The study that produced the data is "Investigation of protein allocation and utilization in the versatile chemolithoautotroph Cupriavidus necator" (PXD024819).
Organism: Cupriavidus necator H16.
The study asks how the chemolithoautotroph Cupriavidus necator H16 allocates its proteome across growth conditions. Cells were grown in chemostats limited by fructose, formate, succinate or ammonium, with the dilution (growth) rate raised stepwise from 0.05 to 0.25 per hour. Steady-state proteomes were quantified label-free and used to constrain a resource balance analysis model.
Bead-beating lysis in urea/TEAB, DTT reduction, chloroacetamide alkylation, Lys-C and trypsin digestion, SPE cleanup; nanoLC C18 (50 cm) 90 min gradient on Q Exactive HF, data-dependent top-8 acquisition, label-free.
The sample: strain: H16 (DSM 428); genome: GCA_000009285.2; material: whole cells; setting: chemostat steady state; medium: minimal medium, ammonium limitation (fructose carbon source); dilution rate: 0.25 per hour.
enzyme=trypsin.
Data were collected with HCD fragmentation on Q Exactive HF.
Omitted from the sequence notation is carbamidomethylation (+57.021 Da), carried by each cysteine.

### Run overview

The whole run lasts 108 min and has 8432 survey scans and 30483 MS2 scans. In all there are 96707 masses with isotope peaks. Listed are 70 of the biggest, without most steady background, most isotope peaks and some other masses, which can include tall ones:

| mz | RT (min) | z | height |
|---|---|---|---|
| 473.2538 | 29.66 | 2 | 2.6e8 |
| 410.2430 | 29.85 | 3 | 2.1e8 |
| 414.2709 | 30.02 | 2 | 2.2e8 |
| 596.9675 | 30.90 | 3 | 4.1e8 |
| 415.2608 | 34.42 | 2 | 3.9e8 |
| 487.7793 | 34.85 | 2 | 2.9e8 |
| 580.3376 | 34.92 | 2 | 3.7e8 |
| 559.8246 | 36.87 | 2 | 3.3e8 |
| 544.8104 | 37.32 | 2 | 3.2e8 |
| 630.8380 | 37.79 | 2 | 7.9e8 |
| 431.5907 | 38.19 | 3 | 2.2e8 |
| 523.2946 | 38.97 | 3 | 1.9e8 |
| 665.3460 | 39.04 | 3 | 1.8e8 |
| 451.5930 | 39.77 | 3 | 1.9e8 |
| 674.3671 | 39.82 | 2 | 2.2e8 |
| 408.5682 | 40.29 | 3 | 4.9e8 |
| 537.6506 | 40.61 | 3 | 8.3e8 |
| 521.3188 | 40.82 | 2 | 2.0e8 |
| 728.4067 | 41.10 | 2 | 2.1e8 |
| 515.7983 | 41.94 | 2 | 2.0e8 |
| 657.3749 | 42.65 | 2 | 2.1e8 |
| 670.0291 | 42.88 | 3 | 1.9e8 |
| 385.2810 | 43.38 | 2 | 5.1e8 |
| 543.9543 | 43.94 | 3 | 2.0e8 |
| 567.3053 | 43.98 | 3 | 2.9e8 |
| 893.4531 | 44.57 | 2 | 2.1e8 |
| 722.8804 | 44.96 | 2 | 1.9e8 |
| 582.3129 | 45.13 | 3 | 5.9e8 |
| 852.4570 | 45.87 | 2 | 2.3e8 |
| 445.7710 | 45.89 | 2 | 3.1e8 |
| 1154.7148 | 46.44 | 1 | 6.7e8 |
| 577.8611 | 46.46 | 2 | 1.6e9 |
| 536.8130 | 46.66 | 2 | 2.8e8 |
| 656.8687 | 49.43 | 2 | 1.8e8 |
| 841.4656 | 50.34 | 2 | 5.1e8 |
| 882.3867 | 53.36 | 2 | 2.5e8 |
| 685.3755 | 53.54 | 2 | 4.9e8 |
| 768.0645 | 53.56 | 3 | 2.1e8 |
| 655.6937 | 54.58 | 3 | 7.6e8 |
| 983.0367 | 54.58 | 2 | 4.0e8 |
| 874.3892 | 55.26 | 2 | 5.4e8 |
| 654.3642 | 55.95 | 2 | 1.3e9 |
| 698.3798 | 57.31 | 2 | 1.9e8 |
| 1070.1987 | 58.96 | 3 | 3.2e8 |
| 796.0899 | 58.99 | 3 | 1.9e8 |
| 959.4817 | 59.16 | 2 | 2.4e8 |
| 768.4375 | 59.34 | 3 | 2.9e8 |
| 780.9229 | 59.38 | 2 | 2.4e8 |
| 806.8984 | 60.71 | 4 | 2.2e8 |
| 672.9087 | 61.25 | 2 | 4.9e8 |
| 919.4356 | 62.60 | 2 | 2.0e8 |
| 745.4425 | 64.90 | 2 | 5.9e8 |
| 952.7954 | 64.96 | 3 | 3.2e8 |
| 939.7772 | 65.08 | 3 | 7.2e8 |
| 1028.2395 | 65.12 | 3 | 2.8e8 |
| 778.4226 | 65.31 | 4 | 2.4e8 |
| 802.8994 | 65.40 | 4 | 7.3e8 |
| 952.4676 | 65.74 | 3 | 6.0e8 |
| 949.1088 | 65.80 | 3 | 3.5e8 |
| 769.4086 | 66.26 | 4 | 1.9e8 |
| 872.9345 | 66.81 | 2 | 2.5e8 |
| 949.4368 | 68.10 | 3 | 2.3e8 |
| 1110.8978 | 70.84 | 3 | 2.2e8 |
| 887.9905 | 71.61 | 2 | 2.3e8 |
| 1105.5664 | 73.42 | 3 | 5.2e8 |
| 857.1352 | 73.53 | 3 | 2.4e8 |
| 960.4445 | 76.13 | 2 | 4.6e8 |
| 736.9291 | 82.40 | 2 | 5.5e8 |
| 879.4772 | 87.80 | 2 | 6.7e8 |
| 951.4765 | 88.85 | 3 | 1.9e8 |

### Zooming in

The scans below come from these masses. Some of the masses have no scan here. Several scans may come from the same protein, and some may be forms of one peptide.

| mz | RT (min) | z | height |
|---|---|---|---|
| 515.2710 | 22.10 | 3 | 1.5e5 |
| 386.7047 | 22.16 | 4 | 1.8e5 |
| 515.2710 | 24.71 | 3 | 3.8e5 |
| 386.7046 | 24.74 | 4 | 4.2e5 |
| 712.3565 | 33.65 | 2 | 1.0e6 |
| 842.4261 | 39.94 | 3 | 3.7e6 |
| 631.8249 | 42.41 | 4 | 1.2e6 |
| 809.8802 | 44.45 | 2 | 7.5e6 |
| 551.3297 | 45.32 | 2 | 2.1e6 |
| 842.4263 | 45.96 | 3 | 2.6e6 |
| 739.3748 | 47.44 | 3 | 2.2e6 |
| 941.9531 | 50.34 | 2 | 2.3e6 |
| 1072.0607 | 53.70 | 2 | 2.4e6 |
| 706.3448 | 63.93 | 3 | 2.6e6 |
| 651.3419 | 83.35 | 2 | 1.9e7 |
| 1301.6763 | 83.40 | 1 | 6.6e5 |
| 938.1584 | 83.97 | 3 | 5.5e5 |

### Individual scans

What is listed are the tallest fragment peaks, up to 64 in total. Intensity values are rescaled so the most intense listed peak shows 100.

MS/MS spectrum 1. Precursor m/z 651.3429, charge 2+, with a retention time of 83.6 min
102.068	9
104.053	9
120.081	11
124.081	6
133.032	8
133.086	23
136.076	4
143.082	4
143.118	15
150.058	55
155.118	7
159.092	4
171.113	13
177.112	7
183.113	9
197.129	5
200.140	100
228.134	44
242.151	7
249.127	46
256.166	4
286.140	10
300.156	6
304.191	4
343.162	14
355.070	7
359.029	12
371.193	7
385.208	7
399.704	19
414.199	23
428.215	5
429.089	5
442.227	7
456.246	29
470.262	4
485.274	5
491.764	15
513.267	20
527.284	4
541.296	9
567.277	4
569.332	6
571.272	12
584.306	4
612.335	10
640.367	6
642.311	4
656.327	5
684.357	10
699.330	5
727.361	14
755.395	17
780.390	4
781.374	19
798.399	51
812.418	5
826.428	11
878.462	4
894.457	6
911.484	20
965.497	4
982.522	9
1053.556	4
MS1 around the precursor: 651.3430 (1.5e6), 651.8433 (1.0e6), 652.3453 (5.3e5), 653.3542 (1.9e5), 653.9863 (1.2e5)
Proposed sequence: NIDAVVDAIAAVM 0.99
Source protein: Aminotransferase (tyrB1, Q0KCH9)
Peaks accounted for:
150.058,y1
249.127,y2
228.134,b2
343.162,b3
414.199,b4
513.267,b5
612.335,b6
727.361,b7
798.399,b8
911.484,b9
982.522,b10
1053.556,b11
780.390,b8-H2O
781.374,b8-NH3
894.457,b9-NH3
965.497,b10-NH3
200.140,a2
485.274,a5
143.082,internal-AA
143.118,internal-AV-CO
171.113,internal-AV
242.151,internal-AAV
256.166,internal-AIA
286.140,internal-DAV
300.156,internal-IDA
371.193,internal-DAIA
385.208,internal-DAVV
104.053,M immonium

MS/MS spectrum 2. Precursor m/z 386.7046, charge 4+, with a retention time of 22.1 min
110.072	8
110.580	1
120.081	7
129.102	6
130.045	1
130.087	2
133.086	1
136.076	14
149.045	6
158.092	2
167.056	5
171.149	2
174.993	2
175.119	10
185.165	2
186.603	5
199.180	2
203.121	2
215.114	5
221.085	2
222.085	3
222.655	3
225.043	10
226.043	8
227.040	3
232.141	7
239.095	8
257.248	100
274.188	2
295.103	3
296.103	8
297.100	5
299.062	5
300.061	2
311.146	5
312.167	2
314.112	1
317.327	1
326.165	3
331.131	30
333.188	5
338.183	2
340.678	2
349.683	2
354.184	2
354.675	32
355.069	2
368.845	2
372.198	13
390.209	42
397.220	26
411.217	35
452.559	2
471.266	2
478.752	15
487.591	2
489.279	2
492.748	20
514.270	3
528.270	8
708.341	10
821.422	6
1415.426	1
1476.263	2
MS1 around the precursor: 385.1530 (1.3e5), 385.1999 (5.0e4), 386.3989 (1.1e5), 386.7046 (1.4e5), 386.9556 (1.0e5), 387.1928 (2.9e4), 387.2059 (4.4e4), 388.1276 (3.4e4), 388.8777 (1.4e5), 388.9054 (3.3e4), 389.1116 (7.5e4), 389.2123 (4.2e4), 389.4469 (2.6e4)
Proposed sequence: LRN[+0.9840]EHGIYAVGTGR 0.95
Source protein: Aminotransferase (tyrB1, Q0KCH9)
Peaks accounted for:
175.119,y1
232.141,y2
333.188,y3
390.209,y4
489.279,y5
326.165,b5++
708.341,b6
354.675,b6++
821.422,b7
411.217,b7++
492.748,b8++
528.270,b9++
158.092,y1-NH3
215.114,y2-NH3
372.198,y4-H2O
186.603,y4-H2O++
471.266,y5-H2O
110.072,H immonium
136.076,Y immonium

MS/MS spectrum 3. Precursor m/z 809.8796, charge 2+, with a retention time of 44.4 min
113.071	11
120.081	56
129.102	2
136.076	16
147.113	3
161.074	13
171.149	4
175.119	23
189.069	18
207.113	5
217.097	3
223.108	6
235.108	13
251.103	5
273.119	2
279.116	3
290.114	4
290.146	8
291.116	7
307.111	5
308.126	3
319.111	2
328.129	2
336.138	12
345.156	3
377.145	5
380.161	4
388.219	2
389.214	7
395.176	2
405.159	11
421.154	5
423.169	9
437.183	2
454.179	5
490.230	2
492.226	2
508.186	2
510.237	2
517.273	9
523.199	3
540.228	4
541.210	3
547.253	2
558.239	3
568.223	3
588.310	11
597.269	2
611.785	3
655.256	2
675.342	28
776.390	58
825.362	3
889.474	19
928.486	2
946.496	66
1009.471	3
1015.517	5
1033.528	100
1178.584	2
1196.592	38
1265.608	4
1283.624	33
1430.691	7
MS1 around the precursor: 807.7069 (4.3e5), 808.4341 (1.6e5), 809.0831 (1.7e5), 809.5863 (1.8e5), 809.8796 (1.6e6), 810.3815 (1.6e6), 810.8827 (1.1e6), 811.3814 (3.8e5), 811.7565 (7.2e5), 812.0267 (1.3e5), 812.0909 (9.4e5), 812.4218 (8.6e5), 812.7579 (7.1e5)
Proposed sequence: GMFSYSGLTSAQVDR 0.99
Source protein: Aminotransferase (tyrB1, Q0KCH9)
Peaks accounted for:
175.119,y1
290.146,y2
389.214,y3
517.273,y4
588.310,y5
675.342,y6
776.390,y7
889.474,y8
946.496,y9
1033.528,y10
1196.592,y11
1283.624,y12
1430.691,y13
189.069,b2
336.138,b3
423.169,b4
273.119,y2-NH3
928.486,y9-H2O
1015.517,y10-H2O
1178.584,y11-H2O
1265.608,y12-H2O
405.159,b4-H2O
568.223,b5-H2O
655.256,b6-H2O
825.362,b8-H2O
161.074,a2
395.176,a4
207.113,internal-FS-CO
217.097,internal-FS-H2O
223.108,internal-SY-CO
235.108,internal-FS
251.103,internal-SY
279.116,internal-MF
290.114,internal-YSG-H2O
308.126,internal-YSG
120.081,F immonium
136.076,Y immonium

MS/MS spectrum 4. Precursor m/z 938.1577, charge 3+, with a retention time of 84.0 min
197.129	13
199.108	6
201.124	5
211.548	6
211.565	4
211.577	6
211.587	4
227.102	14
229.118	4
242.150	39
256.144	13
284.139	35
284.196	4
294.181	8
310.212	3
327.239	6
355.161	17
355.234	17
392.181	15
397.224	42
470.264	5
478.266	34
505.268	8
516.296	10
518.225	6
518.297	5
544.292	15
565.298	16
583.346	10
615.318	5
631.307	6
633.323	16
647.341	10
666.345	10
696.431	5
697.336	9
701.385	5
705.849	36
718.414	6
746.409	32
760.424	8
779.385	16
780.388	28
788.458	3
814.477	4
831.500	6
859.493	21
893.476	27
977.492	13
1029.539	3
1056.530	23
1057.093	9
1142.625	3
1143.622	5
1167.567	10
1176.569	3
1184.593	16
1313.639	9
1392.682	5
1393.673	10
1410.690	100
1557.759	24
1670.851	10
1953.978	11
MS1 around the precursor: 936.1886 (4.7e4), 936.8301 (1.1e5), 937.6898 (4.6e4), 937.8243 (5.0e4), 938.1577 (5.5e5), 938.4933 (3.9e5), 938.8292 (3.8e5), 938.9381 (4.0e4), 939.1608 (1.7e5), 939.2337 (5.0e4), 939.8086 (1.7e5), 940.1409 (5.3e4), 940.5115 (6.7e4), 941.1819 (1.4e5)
Proposed sequence: AAVLYDLIPWLFPEQYLNTSPSFK 0.99
Source protein: Glycosyltransferase (H16_A2901, Q0K7P4)
Peaks accounted for:
294.181,y2
478.266,y4
565.298,y5
666.345,y6
780.388,y7
893.476,y8
1056.530,y9
1184.593,y10
1313.639,y11
1410.690,y12
705.849,y12++
1557.759,y13
779.385,y13++
1670.851,y14
1953.978,y16
977.492,y16++
242.150,b3
355.234,b4
518.297,b5
633.323,b6
746.409,b7
859.493,b8
1142.625,b10
1167.567,y10-NH3
1392.682,y12-H2O
1393.673,y12-NH3
697.336,y12-NH3++
615.318,b6-H2O
327.239,a4
718.414,a7
831.500,a8
199.108,internal-PE-CO
201.124,internal-DL-CO
227.102,internal-PE
229.118,internal-DL
256.144,internal-PW-CO
284.139,internal-PW
284.196,internal-AVL
355.161,internal-PEQ
392.181,internal-LYD
397.224,internal-IPW
505.268,internal-LYDL
518.225,internal-PEQY
544.292,internal-PWLF
631.307,internal-PEQYL

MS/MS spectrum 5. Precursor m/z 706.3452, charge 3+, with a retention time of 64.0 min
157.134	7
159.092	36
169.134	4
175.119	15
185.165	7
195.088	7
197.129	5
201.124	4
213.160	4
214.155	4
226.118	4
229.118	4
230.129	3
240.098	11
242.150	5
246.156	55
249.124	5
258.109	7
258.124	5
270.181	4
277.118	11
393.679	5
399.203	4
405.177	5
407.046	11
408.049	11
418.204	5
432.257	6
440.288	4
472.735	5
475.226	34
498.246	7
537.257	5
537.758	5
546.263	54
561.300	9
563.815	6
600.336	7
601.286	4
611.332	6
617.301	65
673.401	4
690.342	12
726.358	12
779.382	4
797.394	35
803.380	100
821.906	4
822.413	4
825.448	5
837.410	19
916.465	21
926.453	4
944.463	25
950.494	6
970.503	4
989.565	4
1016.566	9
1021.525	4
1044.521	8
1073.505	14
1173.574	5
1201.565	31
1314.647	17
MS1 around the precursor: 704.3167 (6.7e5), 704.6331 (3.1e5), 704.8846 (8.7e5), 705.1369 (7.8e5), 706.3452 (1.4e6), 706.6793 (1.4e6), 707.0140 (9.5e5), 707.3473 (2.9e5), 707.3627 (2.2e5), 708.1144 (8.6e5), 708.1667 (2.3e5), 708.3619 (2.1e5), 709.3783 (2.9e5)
Proposed sequence: GHGFVLDAFEQIWAAGGDAR 0.99
Source protein: Glycosyltransferase (H16_A2901, Q0K7P4)
Peaks accounted for:
175.119,y1
246.156,y2
418.204,y4
475.226,y5
546.263,y6
617.301,y7
803.380,y8
916.465,y9
1044.521,y10
1173.574,y11
195.088,b2
498.246,b5
611.332,b6
726.358,b7
797.394,b8
399.203,b8++
944.463,b9
472.735,b9++
1073.505,b10
537.257,b10++
1201.565,b11
601.286,b11++
1314.647,b12
821.906,b15++
393.679,y8-NH3++
779.382,b8-H2O
926.453,b9-H2O
185.165,internal-VL-CO
201.124,internal-LD-CO
213.160,internal-VL
214.155,internal-QI-CO
229.118,internal-LD
230.129,internal-WA-CO
240.098,internal-EQ-H2O
242.150,internal-QI
249.124,internal-FE-CO
258.109,internal-EQ
258.124,internal-WA
277.118,internal-FE
405.177,internal-FEQ
159.092,W immonium
537.758,b10++ isotope
822.413,b15++ isotope

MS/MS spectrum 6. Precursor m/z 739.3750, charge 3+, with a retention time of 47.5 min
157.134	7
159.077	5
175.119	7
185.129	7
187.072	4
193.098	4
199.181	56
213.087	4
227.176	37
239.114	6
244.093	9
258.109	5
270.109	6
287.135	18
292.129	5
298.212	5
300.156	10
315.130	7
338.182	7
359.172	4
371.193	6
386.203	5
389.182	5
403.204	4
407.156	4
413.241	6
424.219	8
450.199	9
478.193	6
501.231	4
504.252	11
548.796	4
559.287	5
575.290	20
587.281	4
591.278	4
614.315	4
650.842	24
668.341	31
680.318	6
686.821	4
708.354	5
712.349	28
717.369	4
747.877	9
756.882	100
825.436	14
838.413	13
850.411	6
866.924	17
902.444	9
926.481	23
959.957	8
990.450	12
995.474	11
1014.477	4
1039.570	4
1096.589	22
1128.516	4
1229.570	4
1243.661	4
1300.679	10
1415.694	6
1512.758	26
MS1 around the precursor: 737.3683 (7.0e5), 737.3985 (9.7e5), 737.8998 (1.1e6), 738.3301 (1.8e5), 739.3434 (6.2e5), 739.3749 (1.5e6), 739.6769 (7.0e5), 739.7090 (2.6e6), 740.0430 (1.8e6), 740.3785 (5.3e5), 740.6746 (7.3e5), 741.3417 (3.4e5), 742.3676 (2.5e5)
Proposed sequence: LLADAGYPDGFGLTLHATNNR 0.99
Source protein: ABC transporter substrate-binding protein (H16_A2642, Q0K8E7)
Peaks accounted for:
175.119,y1
403.204,y3
504.252,y4
575.290,y5
712.349,y6
825.436,y7
926.481,y8
1039.570,y9
1096.589,y10
548.796,y10++
1243.661,y11
1300.679,y12
650.842,y12++
1415.694,y13
708.354,y13++
1512.758,y14
756.882,y14++
838.413,y15++
866.924,y16++
902.444,y17++
959.957,y18++
995.474,y19++
227.176,b2
298.212,b3
413.241,b4
747.877,y14-H2O++
199.181,a2
157.134,internal-LA-CO
159.077,internal-AD-CO
185.129,internal-LA
187.072,internal-AD
213.087,internal-PD
244.093,internal-DAG
258.109,internal-ADA
270.109,internal-PDG
287.135,internal-ATN
292.129,internal-AGY
300.156,internal-LAD
315.130,internal-ADAG
371.193,internal-LADA
389.182,internal-AGYP
407.156,internal-DAGY
587.281,internal-PDGFGL

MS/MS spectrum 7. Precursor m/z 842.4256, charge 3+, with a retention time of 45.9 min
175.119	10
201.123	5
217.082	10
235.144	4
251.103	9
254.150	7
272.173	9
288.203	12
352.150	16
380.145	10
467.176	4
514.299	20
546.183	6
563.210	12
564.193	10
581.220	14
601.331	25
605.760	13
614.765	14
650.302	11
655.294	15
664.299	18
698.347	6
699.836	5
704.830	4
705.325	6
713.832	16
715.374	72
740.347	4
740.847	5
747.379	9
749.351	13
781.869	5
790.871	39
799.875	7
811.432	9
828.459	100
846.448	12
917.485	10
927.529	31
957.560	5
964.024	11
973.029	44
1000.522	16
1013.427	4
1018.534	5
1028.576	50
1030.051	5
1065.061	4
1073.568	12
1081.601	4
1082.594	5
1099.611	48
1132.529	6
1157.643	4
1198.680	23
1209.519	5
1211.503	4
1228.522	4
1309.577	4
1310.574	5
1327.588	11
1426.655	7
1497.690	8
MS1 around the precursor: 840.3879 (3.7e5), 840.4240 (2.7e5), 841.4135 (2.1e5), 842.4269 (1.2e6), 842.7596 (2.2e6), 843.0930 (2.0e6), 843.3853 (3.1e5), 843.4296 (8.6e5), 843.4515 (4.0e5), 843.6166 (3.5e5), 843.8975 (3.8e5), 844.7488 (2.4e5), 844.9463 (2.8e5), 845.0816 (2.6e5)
Proposed sequence: TN[+0.9840]YSNPPTHGGTVVATVLNSPELR 0.98
Source protein: Aminotransferase (tyrB1, Q0KCH9)
Peaks accounted for:
175.119,y1
288.203,y2
514.299,y4
601.331,y5
715.374,y6
828.459,y7
927.529,y8
1028.576,y9
1099.611,y10
1198.680,y11
973.029,y19++
1030.051,y20++
1073.568,y21++
217.082,b2
380.145,b3
467.176,b4
581.220,b5
1013.427,b9
1228.522,b12
614.765,b12++
1327.588,b13
664.299,b13++
1426.655,b14
713.832,b14++
1497.690,b15
749.351,b15++
799.875,b16++
698.347,y6-NH3
811.432,y7-NH3
1081.601,y10-H2O
1082.594,y10-NH3
964.024,y19-H2O++
1065.061,y21-NH3++
563.210,b5-H2O
564.193,b5-NH3
1211.503,b12-NH3
605.760,b12-H2O++
1309.577,b13-H2O
1310.574,b13-NH3
655.294,b13-H2O++
704.830,b14-H2O++
705.325,b14-NH3++
740.347,b15-H2O++
790.871,b16-H2O++
352.150,a3
201.123,internal-TV
251.103,internal-YS
740.847,b15-H2O++ isotope

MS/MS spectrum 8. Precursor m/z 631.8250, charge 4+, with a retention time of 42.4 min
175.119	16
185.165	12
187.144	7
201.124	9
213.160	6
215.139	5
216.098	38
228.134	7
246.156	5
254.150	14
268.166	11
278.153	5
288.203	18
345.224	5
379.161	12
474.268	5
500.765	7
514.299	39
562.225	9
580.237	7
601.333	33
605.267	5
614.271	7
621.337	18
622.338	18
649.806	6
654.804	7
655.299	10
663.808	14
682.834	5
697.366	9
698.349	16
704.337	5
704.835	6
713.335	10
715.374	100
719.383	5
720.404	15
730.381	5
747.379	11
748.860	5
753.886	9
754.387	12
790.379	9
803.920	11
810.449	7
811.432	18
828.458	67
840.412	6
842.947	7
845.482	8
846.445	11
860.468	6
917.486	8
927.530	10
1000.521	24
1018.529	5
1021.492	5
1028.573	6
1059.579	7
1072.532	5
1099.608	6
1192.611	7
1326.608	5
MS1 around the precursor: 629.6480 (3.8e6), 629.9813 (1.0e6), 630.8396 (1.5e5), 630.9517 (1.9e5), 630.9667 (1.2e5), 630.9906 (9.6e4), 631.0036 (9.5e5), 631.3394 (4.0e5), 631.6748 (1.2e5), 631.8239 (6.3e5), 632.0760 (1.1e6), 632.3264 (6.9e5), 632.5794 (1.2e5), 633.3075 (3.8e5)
Against scan 7, this peptide measures about 0.98 Da lighter. Shared peaks include scan 7's y2, y4, y5, y6, y7, y8, y9 and y10. Moved by the same mass, divided by the ion's charge: scan 7's b2 to 216.098, b3 to 379.161, b5 to 580.237, b12++ to 614.271, b13 to 1326.608.
Proposed sequence: TNYSNPPTHGGTVVATVLNSPELR 0.99
Source protein: Aminotransferase (tyrB1, Q0KCH9)
Peaks accounted for:
175.119,y1
288.203,y2
514.299,y4
601.333,y5
715.374,y6
828.458,y7
927.530,y8
1028.573,y9
1099.608,y10
216.098,b2
379.161,b3
580.237,b5
614.271,b12++
1326.608,b13
663.808,b13++
713.335,b14++
748.860,b15++
697.366,y6-H2O
698.349,y6-NH3
810.449,y7-H2O
811.432,y7-NH3
562.225,b5-H2O
605.267,b12-H2O++
654.804,b13-H2O++
655.299,b13-NH3++
704.337,b14-H2O++
704.835,b14-NH3++
790.379,b16-H2O++
840.412,b17-NH3++
185.165,internal-VL-CO
201.124,internal-TV
213.160,internal-VL
228.134,internal-LN

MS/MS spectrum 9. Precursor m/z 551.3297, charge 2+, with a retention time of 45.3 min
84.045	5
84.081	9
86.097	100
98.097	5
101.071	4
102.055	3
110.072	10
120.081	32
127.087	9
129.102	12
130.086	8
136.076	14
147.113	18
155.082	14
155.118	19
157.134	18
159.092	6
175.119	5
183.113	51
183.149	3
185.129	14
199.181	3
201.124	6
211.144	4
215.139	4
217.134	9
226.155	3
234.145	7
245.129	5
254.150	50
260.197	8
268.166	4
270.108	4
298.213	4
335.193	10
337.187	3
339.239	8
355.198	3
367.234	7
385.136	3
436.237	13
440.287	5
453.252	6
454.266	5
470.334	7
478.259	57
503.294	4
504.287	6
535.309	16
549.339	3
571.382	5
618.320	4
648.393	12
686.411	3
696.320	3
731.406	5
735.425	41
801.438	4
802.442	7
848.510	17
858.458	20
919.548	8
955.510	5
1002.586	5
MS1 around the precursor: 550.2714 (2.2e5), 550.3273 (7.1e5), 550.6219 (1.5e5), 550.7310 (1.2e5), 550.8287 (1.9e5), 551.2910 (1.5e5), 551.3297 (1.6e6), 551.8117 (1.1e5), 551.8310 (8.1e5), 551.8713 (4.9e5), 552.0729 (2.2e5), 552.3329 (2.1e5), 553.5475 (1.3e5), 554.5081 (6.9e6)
Proposed sequence: [+26.0157]-VGALSIVTTSK 0.75 or none of these 0.25
Source protein: Aminotransferase (tyrB1, Q0KCH9), if the peptide is right
Peaks accounted for:
147.113,y1
234.145,y2
335.193,y3
436.237,y4
535.309,y5
648.393,y6
735.425,y7
848.510,y8
919.548,y9
183.113,b2
254.150,b3
367.234,b4
454.266,b5
129.102,y1-H2O
130.086,y1-NH3
549.339,b6-H2O
98.097,a1
155.118,a2
226.155,a3
339.239,a4
157.134,internal-AL-CO
185.129,internal-AL
201.124,internal-LS
84.081,K-NH3 immonium
86.097,L/I immonium

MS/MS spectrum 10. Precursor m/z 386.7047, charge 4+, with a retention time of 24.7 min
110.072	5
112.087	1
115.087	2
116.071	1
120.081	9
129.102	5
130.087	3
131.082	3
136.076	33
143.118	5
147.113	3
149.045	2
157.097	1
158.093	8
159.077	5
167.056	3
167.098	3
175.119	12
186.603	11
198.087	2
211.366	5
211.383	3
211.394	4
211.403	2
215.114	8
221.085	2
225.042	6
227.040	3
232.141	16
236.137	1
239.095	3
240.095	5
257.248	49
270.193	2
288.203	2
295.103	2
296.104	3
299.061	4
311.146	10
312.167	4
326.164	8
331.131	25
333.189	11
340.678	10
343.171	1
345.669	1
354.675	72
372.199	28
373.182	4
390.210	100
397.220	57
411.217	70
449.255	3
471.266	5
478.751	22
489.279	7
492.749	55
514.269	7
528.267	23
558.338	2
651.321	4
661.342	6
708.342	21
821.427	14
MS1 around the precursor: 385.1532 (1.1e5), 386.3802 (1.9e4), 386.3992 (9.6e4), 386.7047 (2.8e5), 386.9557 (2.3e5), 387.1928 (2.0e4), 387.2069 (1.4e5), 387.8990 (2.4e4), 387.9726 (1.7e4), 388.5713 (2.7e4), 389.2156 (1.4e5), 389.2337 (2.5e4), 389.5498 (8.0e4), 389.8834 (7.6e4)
The same precursor as scan 2, but 3 min later. The peaks in common include scan 2's b7++, b8++, b9++, y1, y2, y3, y4 and y5.
Proposed sequence: LRN[+0.9840]EHGIYAVGTGR 0.95
Source protein: Aminotransferase (tyrB1, Q0KCH9)
Peaks accounted for:
175.119,y1
232.141,y2
333.189,y3
167.098,y3++
390.210,y4
489.279,y5
270.193,b2
651.321,b5
326.164,b5++
708.342,b6
354.675,b6++
821.427,b7
411.217,b7++
492.749,b8++
528.267,b9++
158.093,y1-NH3
215.114,y2-NH3
372.199,y4-H2O
373.182,y4-NH3
186.603,y4-H2O++
471.266,y5-H2O
236.137,y5-H2O++
345.669,b6-H2O++
129.102,internal-VG-CO
131.082,internal-GT-CO
157.097,internal-VG
159.077,internal-GT
110.072,H immonium
112.087,R-NH3 immonium
136.076,Y immonium

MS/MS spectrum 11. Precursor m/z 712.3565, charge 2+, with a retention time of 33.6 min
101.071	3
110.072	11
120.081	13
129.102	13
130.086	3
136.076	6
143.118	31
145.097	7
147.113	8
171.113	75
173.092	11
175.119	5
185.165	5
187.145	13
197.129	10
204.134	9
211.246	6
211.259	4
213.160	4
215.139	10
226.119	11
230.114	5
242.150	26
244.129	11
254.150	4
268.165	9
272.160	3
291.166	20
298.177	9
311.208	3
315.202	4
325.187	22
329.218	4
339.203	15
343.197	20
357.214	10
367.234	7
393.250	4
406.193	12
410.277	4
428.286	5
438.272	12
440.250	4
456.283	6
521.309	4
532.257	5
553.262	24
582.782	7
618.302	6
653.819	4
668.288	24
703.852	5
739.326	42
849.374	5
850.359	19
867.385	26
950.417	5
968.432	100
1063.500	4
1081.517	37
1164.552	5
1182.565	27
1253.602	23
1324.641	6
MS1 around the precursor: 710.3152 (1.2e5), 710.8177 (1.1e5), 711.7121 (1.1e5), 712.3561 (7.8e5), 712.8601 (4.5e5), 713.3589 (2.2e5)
Proposed sequence: VAATLTQADFDSGK 0.99
Source protein: ABC transporter substrate-binding protein (H16_A2642, Q0K8E7)
Peaks accounted for:
147.113,y1
204.134,y2
291.166,y3
406.193,y4
553.262,y5
668.288,y6
739.326,y7
867.385,y8
968.432,y9
1081.517,y10
1182.565,y11
1253.602,y12
1324.641,y13
171.113,b2
242.150,b3
343.197,b4
456.283,b5
129.102,y1-H2O
130.086,y1-NH3
849.374,y8-H2O
850.359,y8-NH3
950.417,y9-H2O
1063.500,y10-H2O
532.257,y10-H2O++
1164.552,y11-H2O
582.782,y11-H2O++
618.302,y12-H2O++
653.819,y13-H2O++
325.187,b4-H2O
438.272,b5-H2O
143.118,a2
315.202,a4
428.286,a5
145.097,internal-AT-CO
173.092,internal-AT
187.145,internal-TL-CO
197.129,internal-TL-H2O
215.139,internal-TL
226.119,internal-AAT-H2O
230.114,internal-TQ
244.129,internal-AAT
357.214,internal-AATL
101.071,Q immonium
120.081,F immonium

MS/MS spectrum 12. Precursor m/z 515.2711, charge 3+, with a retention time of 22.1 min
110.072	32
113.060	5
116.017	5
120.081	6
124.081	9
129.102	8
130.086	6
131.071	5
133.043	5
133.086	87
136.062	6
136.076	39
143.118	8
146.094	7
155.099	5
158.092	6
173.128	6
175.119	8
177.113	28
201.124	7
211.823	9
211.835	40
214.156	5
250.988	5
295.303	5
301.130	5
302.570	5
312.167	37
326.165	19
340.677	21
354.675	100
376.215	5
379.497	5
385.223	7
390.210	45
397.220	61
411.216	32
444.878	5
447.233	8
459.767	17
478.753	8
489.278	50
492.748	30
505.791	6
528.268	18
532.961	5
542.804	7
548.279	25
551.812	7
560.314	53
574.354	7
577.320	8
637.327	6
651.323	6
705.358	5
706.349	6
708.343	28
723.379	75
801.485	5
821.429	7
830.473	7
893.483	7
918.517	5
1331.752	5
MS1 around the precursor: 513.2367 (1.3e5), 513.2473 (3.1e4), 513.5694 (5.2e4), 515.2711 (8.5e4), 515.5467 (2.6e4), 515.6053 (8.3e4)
Same neutral mass as scan 10, at another charge, but 3 min earlier. The peaks in common include scan 10's b6++, b7, b7++, b8++, b9++, y1, y4 and y5.
Proposed sequence: LRN[+0.9840]EHGIYAVGTGR 0.90
Source protein: Aminotransferase (tyrB1, Q0KCH9)
Peaks accounted for:
175.119,y1
390.210,y4
489.278,y5
560.314,y6
723.379,y7
893.483,y9
385.223,b3
651.323,b5
326.165,b5++
708.343,b6
354.675,b6++
821.429,b7
411.216,b7++
492.748,b8++
528.268,b9++
158.092,y1-NH3
706.349,y7-NH3
110.072,H immonium
136.076,Y immonium

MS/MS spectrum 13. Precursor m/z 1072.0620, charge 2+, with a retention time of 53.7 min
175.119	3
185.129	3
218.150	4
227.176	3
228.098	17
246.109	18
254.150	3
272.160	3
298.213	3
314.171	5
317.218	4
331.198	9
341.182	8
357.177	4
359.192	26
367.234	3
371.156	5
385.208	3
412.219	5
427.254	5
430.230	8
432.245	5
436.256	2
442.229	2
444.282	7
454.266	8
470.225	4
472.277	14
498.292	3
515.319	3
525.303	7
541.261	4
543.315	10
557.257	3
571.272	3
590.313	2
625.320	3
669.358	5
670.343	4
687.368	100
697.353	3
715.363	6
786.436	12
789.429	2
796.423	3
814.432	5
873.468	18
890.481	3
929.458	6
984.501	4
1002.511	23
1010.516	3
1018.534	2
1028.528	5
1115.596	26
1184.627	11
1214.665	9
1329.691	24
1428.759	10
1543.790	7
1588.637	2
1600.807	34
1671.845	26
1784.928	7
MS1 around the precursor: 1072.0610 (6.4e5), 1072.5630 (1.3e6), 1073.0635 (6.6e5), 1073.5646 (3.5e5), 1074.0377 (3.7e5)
Proposed sequence: SSALLAGDVDVIESVPSADVAK 0.99
Source protein: ABC transporter substrate-binding protein (H16_A2642, Q0K8E7)
Peaks accounted for:
218.150,y2
317.218,y3
432.245,y4
590.313,y6
687.368,y7
786.436,y8
873.468,y9
1002.511,y10
1115.596,y11
1214.665,y12
1329.691,y13
1428.759,y14
1543.790,y15
1600.807,y16
1671.845,y17
1784.928,y18
246.109,b3
359.192,b4
472.277,b5
543.315,b6
715.363,b8
814.432,b9
929.458,b10
1028.528,b11
669.358,y7-H2O
670.343,y7-NH3
984.501,y10-H2O
228.098,b3-H2O
341.182,b4-H2O
454.266,b5-H2O
525.303,b6-H2O
697.353,b8-H2O
796.423,b9-H2O
1010.516,b11-H2O
331.198,a4
444.282,a5
515.319,a6
185.129,internal-AL
227.176,internal-LL
254.150,internal-SAL-H2O
272.160,internal-SAL
298.213,internal-ALL
314.171,internal-VDV
357.177,internal-LAGD
371.156,internal-PSAD
427.254,internal-VDVI
470.225,internal-PSADV
541.261,internal-PSADVA

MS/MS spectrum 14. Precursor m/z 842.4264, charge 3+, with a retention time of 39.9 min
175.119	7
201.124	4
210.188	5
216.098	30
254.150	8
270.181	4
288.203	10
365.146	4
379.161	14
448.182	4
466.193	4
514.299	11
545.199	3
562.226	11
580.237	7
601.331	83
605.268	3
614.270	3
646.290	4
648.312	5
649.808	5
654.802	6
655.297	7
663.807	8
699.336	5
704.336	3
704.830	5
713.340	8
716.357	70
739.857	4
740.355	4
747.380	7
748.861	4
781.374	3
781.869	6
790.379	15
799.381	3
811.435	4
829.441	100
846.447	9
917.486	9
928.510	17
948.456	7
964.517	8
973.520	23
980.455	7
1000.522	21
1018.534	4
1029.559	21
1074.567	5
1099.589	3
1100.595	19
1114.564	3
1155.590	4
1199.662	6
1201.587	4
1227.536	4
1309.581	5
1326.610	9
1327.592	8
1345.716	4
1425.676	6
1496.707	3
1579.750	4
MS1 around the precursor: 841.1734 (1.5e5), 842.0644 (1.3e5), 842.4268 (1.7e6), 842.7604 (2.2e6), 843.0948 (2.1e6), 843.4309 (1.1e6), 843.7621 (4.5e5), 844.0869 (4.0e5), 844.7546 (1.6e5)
Same precursor as scan 7, but 6 min earlier. A modification may sit on another residue here, which would move the fragments between the two sites. Shared peaks include scan 7's y1, y2, y4 and y5.
Proposed sequence: TNYSNPPTHGGTVVATVLN[+0.9840]SPELR 0.99
Source protein: Aminotransferase (tyrB1, Q0KCH9)
Peaks accounted for:
175.119,y1
288.203,y2
514.299,y4
601.331,y5
716.357,y6
829.441,y7
928.510,y8
1029.559,y9
1100.595,y10
1199.662,y11
973.520,y19++
1155.590,y22++
216.098,b2
379.161,b3
466.193,b4
580.237,b5
1227.536,b12
614.270,b12++
1326.610,b13
663.807,b13++
1425.676,b14
713.340,b14++
1496.707,b15
748.861,b15++
799.381,b16++
699.336,y6-NH3
811.435,y7-H2O
964.517,y19-H2O++
448.182,b4-H2O
562.226,b5-H2O
605.268,b12-H2O++
1309.581,b13-NH3
654.802,b13-H2O++
655.297,b13-NH3++
704.336,b14-H2O++
704.830,b14-NH3++
739.857,b15-H2O++
1579.750,b16-H2O
790.379,b16-H2O++
201.124,internal-TV
270.181,internal-VVA
365.146,internal-NYS
740.355,b15-H2O++ isotope

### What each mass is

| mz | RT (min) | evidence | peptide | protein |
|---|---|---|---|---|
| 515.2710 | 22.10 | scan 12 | LRN[+0.9840]EHGIYAVGTGR | tyrB1 |
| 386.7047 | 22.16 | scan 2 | LRN[+0.9840]EHGIYAVGTGR | tyrB1 |
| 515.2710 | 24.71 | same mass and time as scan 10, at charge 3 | LRN[+0.9840]EHGIYAVGTGR | tyrB1 |
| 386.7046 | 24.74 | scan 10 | LRN[+0.9840]EHGIYAVGTGR | tyrB1 |
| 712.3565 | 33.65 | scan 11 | VAATLTQADFDSGK | ABC transporter substrate-binding protein (Q0K8E7) |
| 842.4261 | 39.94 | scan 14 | TNYSNPPTHGGTVVATVLN[+0.9840]SPELR | tyrB1 |
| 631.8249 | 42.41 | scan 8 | TNYSNPPTHGGTVVATVLNSPELR | tyrB1 |
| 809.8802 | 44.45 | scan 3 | GMFSYSGLTSAQVDR | tyrB1 |
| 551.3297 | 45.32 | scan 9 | [+26.0157]-VGALSIVTTSK (uncertain) | tyrB1, if the peptide is right |
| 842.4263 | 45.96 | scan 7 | TN[+0.9840]YSNPPTHGGTVVATVLNSPELR | tyrB1 |
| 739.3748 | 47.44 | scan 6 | LLADAGYPDGFGLTLHATNNR | ABC transporter substrate-binding protein (Q0K8E7) |
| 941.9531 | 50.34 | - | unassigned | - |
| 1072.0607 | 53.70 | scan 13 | SSALLAGDVDVIESVPSADVAK | ABC transporter substrate-binding protein (Q0K8E7) |
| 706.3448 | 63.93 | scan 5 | GHGFVLDAFEQIWAAGGDAR | Glycosyltransferase (Q0K7P4) |
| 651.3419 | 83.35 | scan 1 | NIDAVVDAIAAVM | tyrB1 |
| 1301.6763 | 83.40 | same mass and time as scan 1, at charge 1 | NIDAVVDAIAAVM | tyrB1 |
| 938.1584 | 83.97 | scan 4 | AAVLYDLIPWLFPEQYLNTSPSFK | Glycosyltransferase (Q0K7P4) |

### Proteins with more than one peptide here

- Scans 1, 2, 3, 7, 8, 10, 12 and 14: 4 peptides of Aminotransferase (tyrB1, Q0KCH9). These scans cover residues 283-306, 348-376 and 386-398 of its 398 residues. Scan 9 may belong here too.
- Scans 4 and 5: 2 peptides of Glycosyltransferase (H16_A2901, Q0K7P4). These scans cover residues 132-155 and 844-863 of its 1026 residues.
- Scans 6, 11 and 13: 3 peptides of ABC transporter substrate-binding protein (H16_A2642, Q0K8E7). These scans cover residues 187-200, 249-270 and 372-392 of its 543 residues.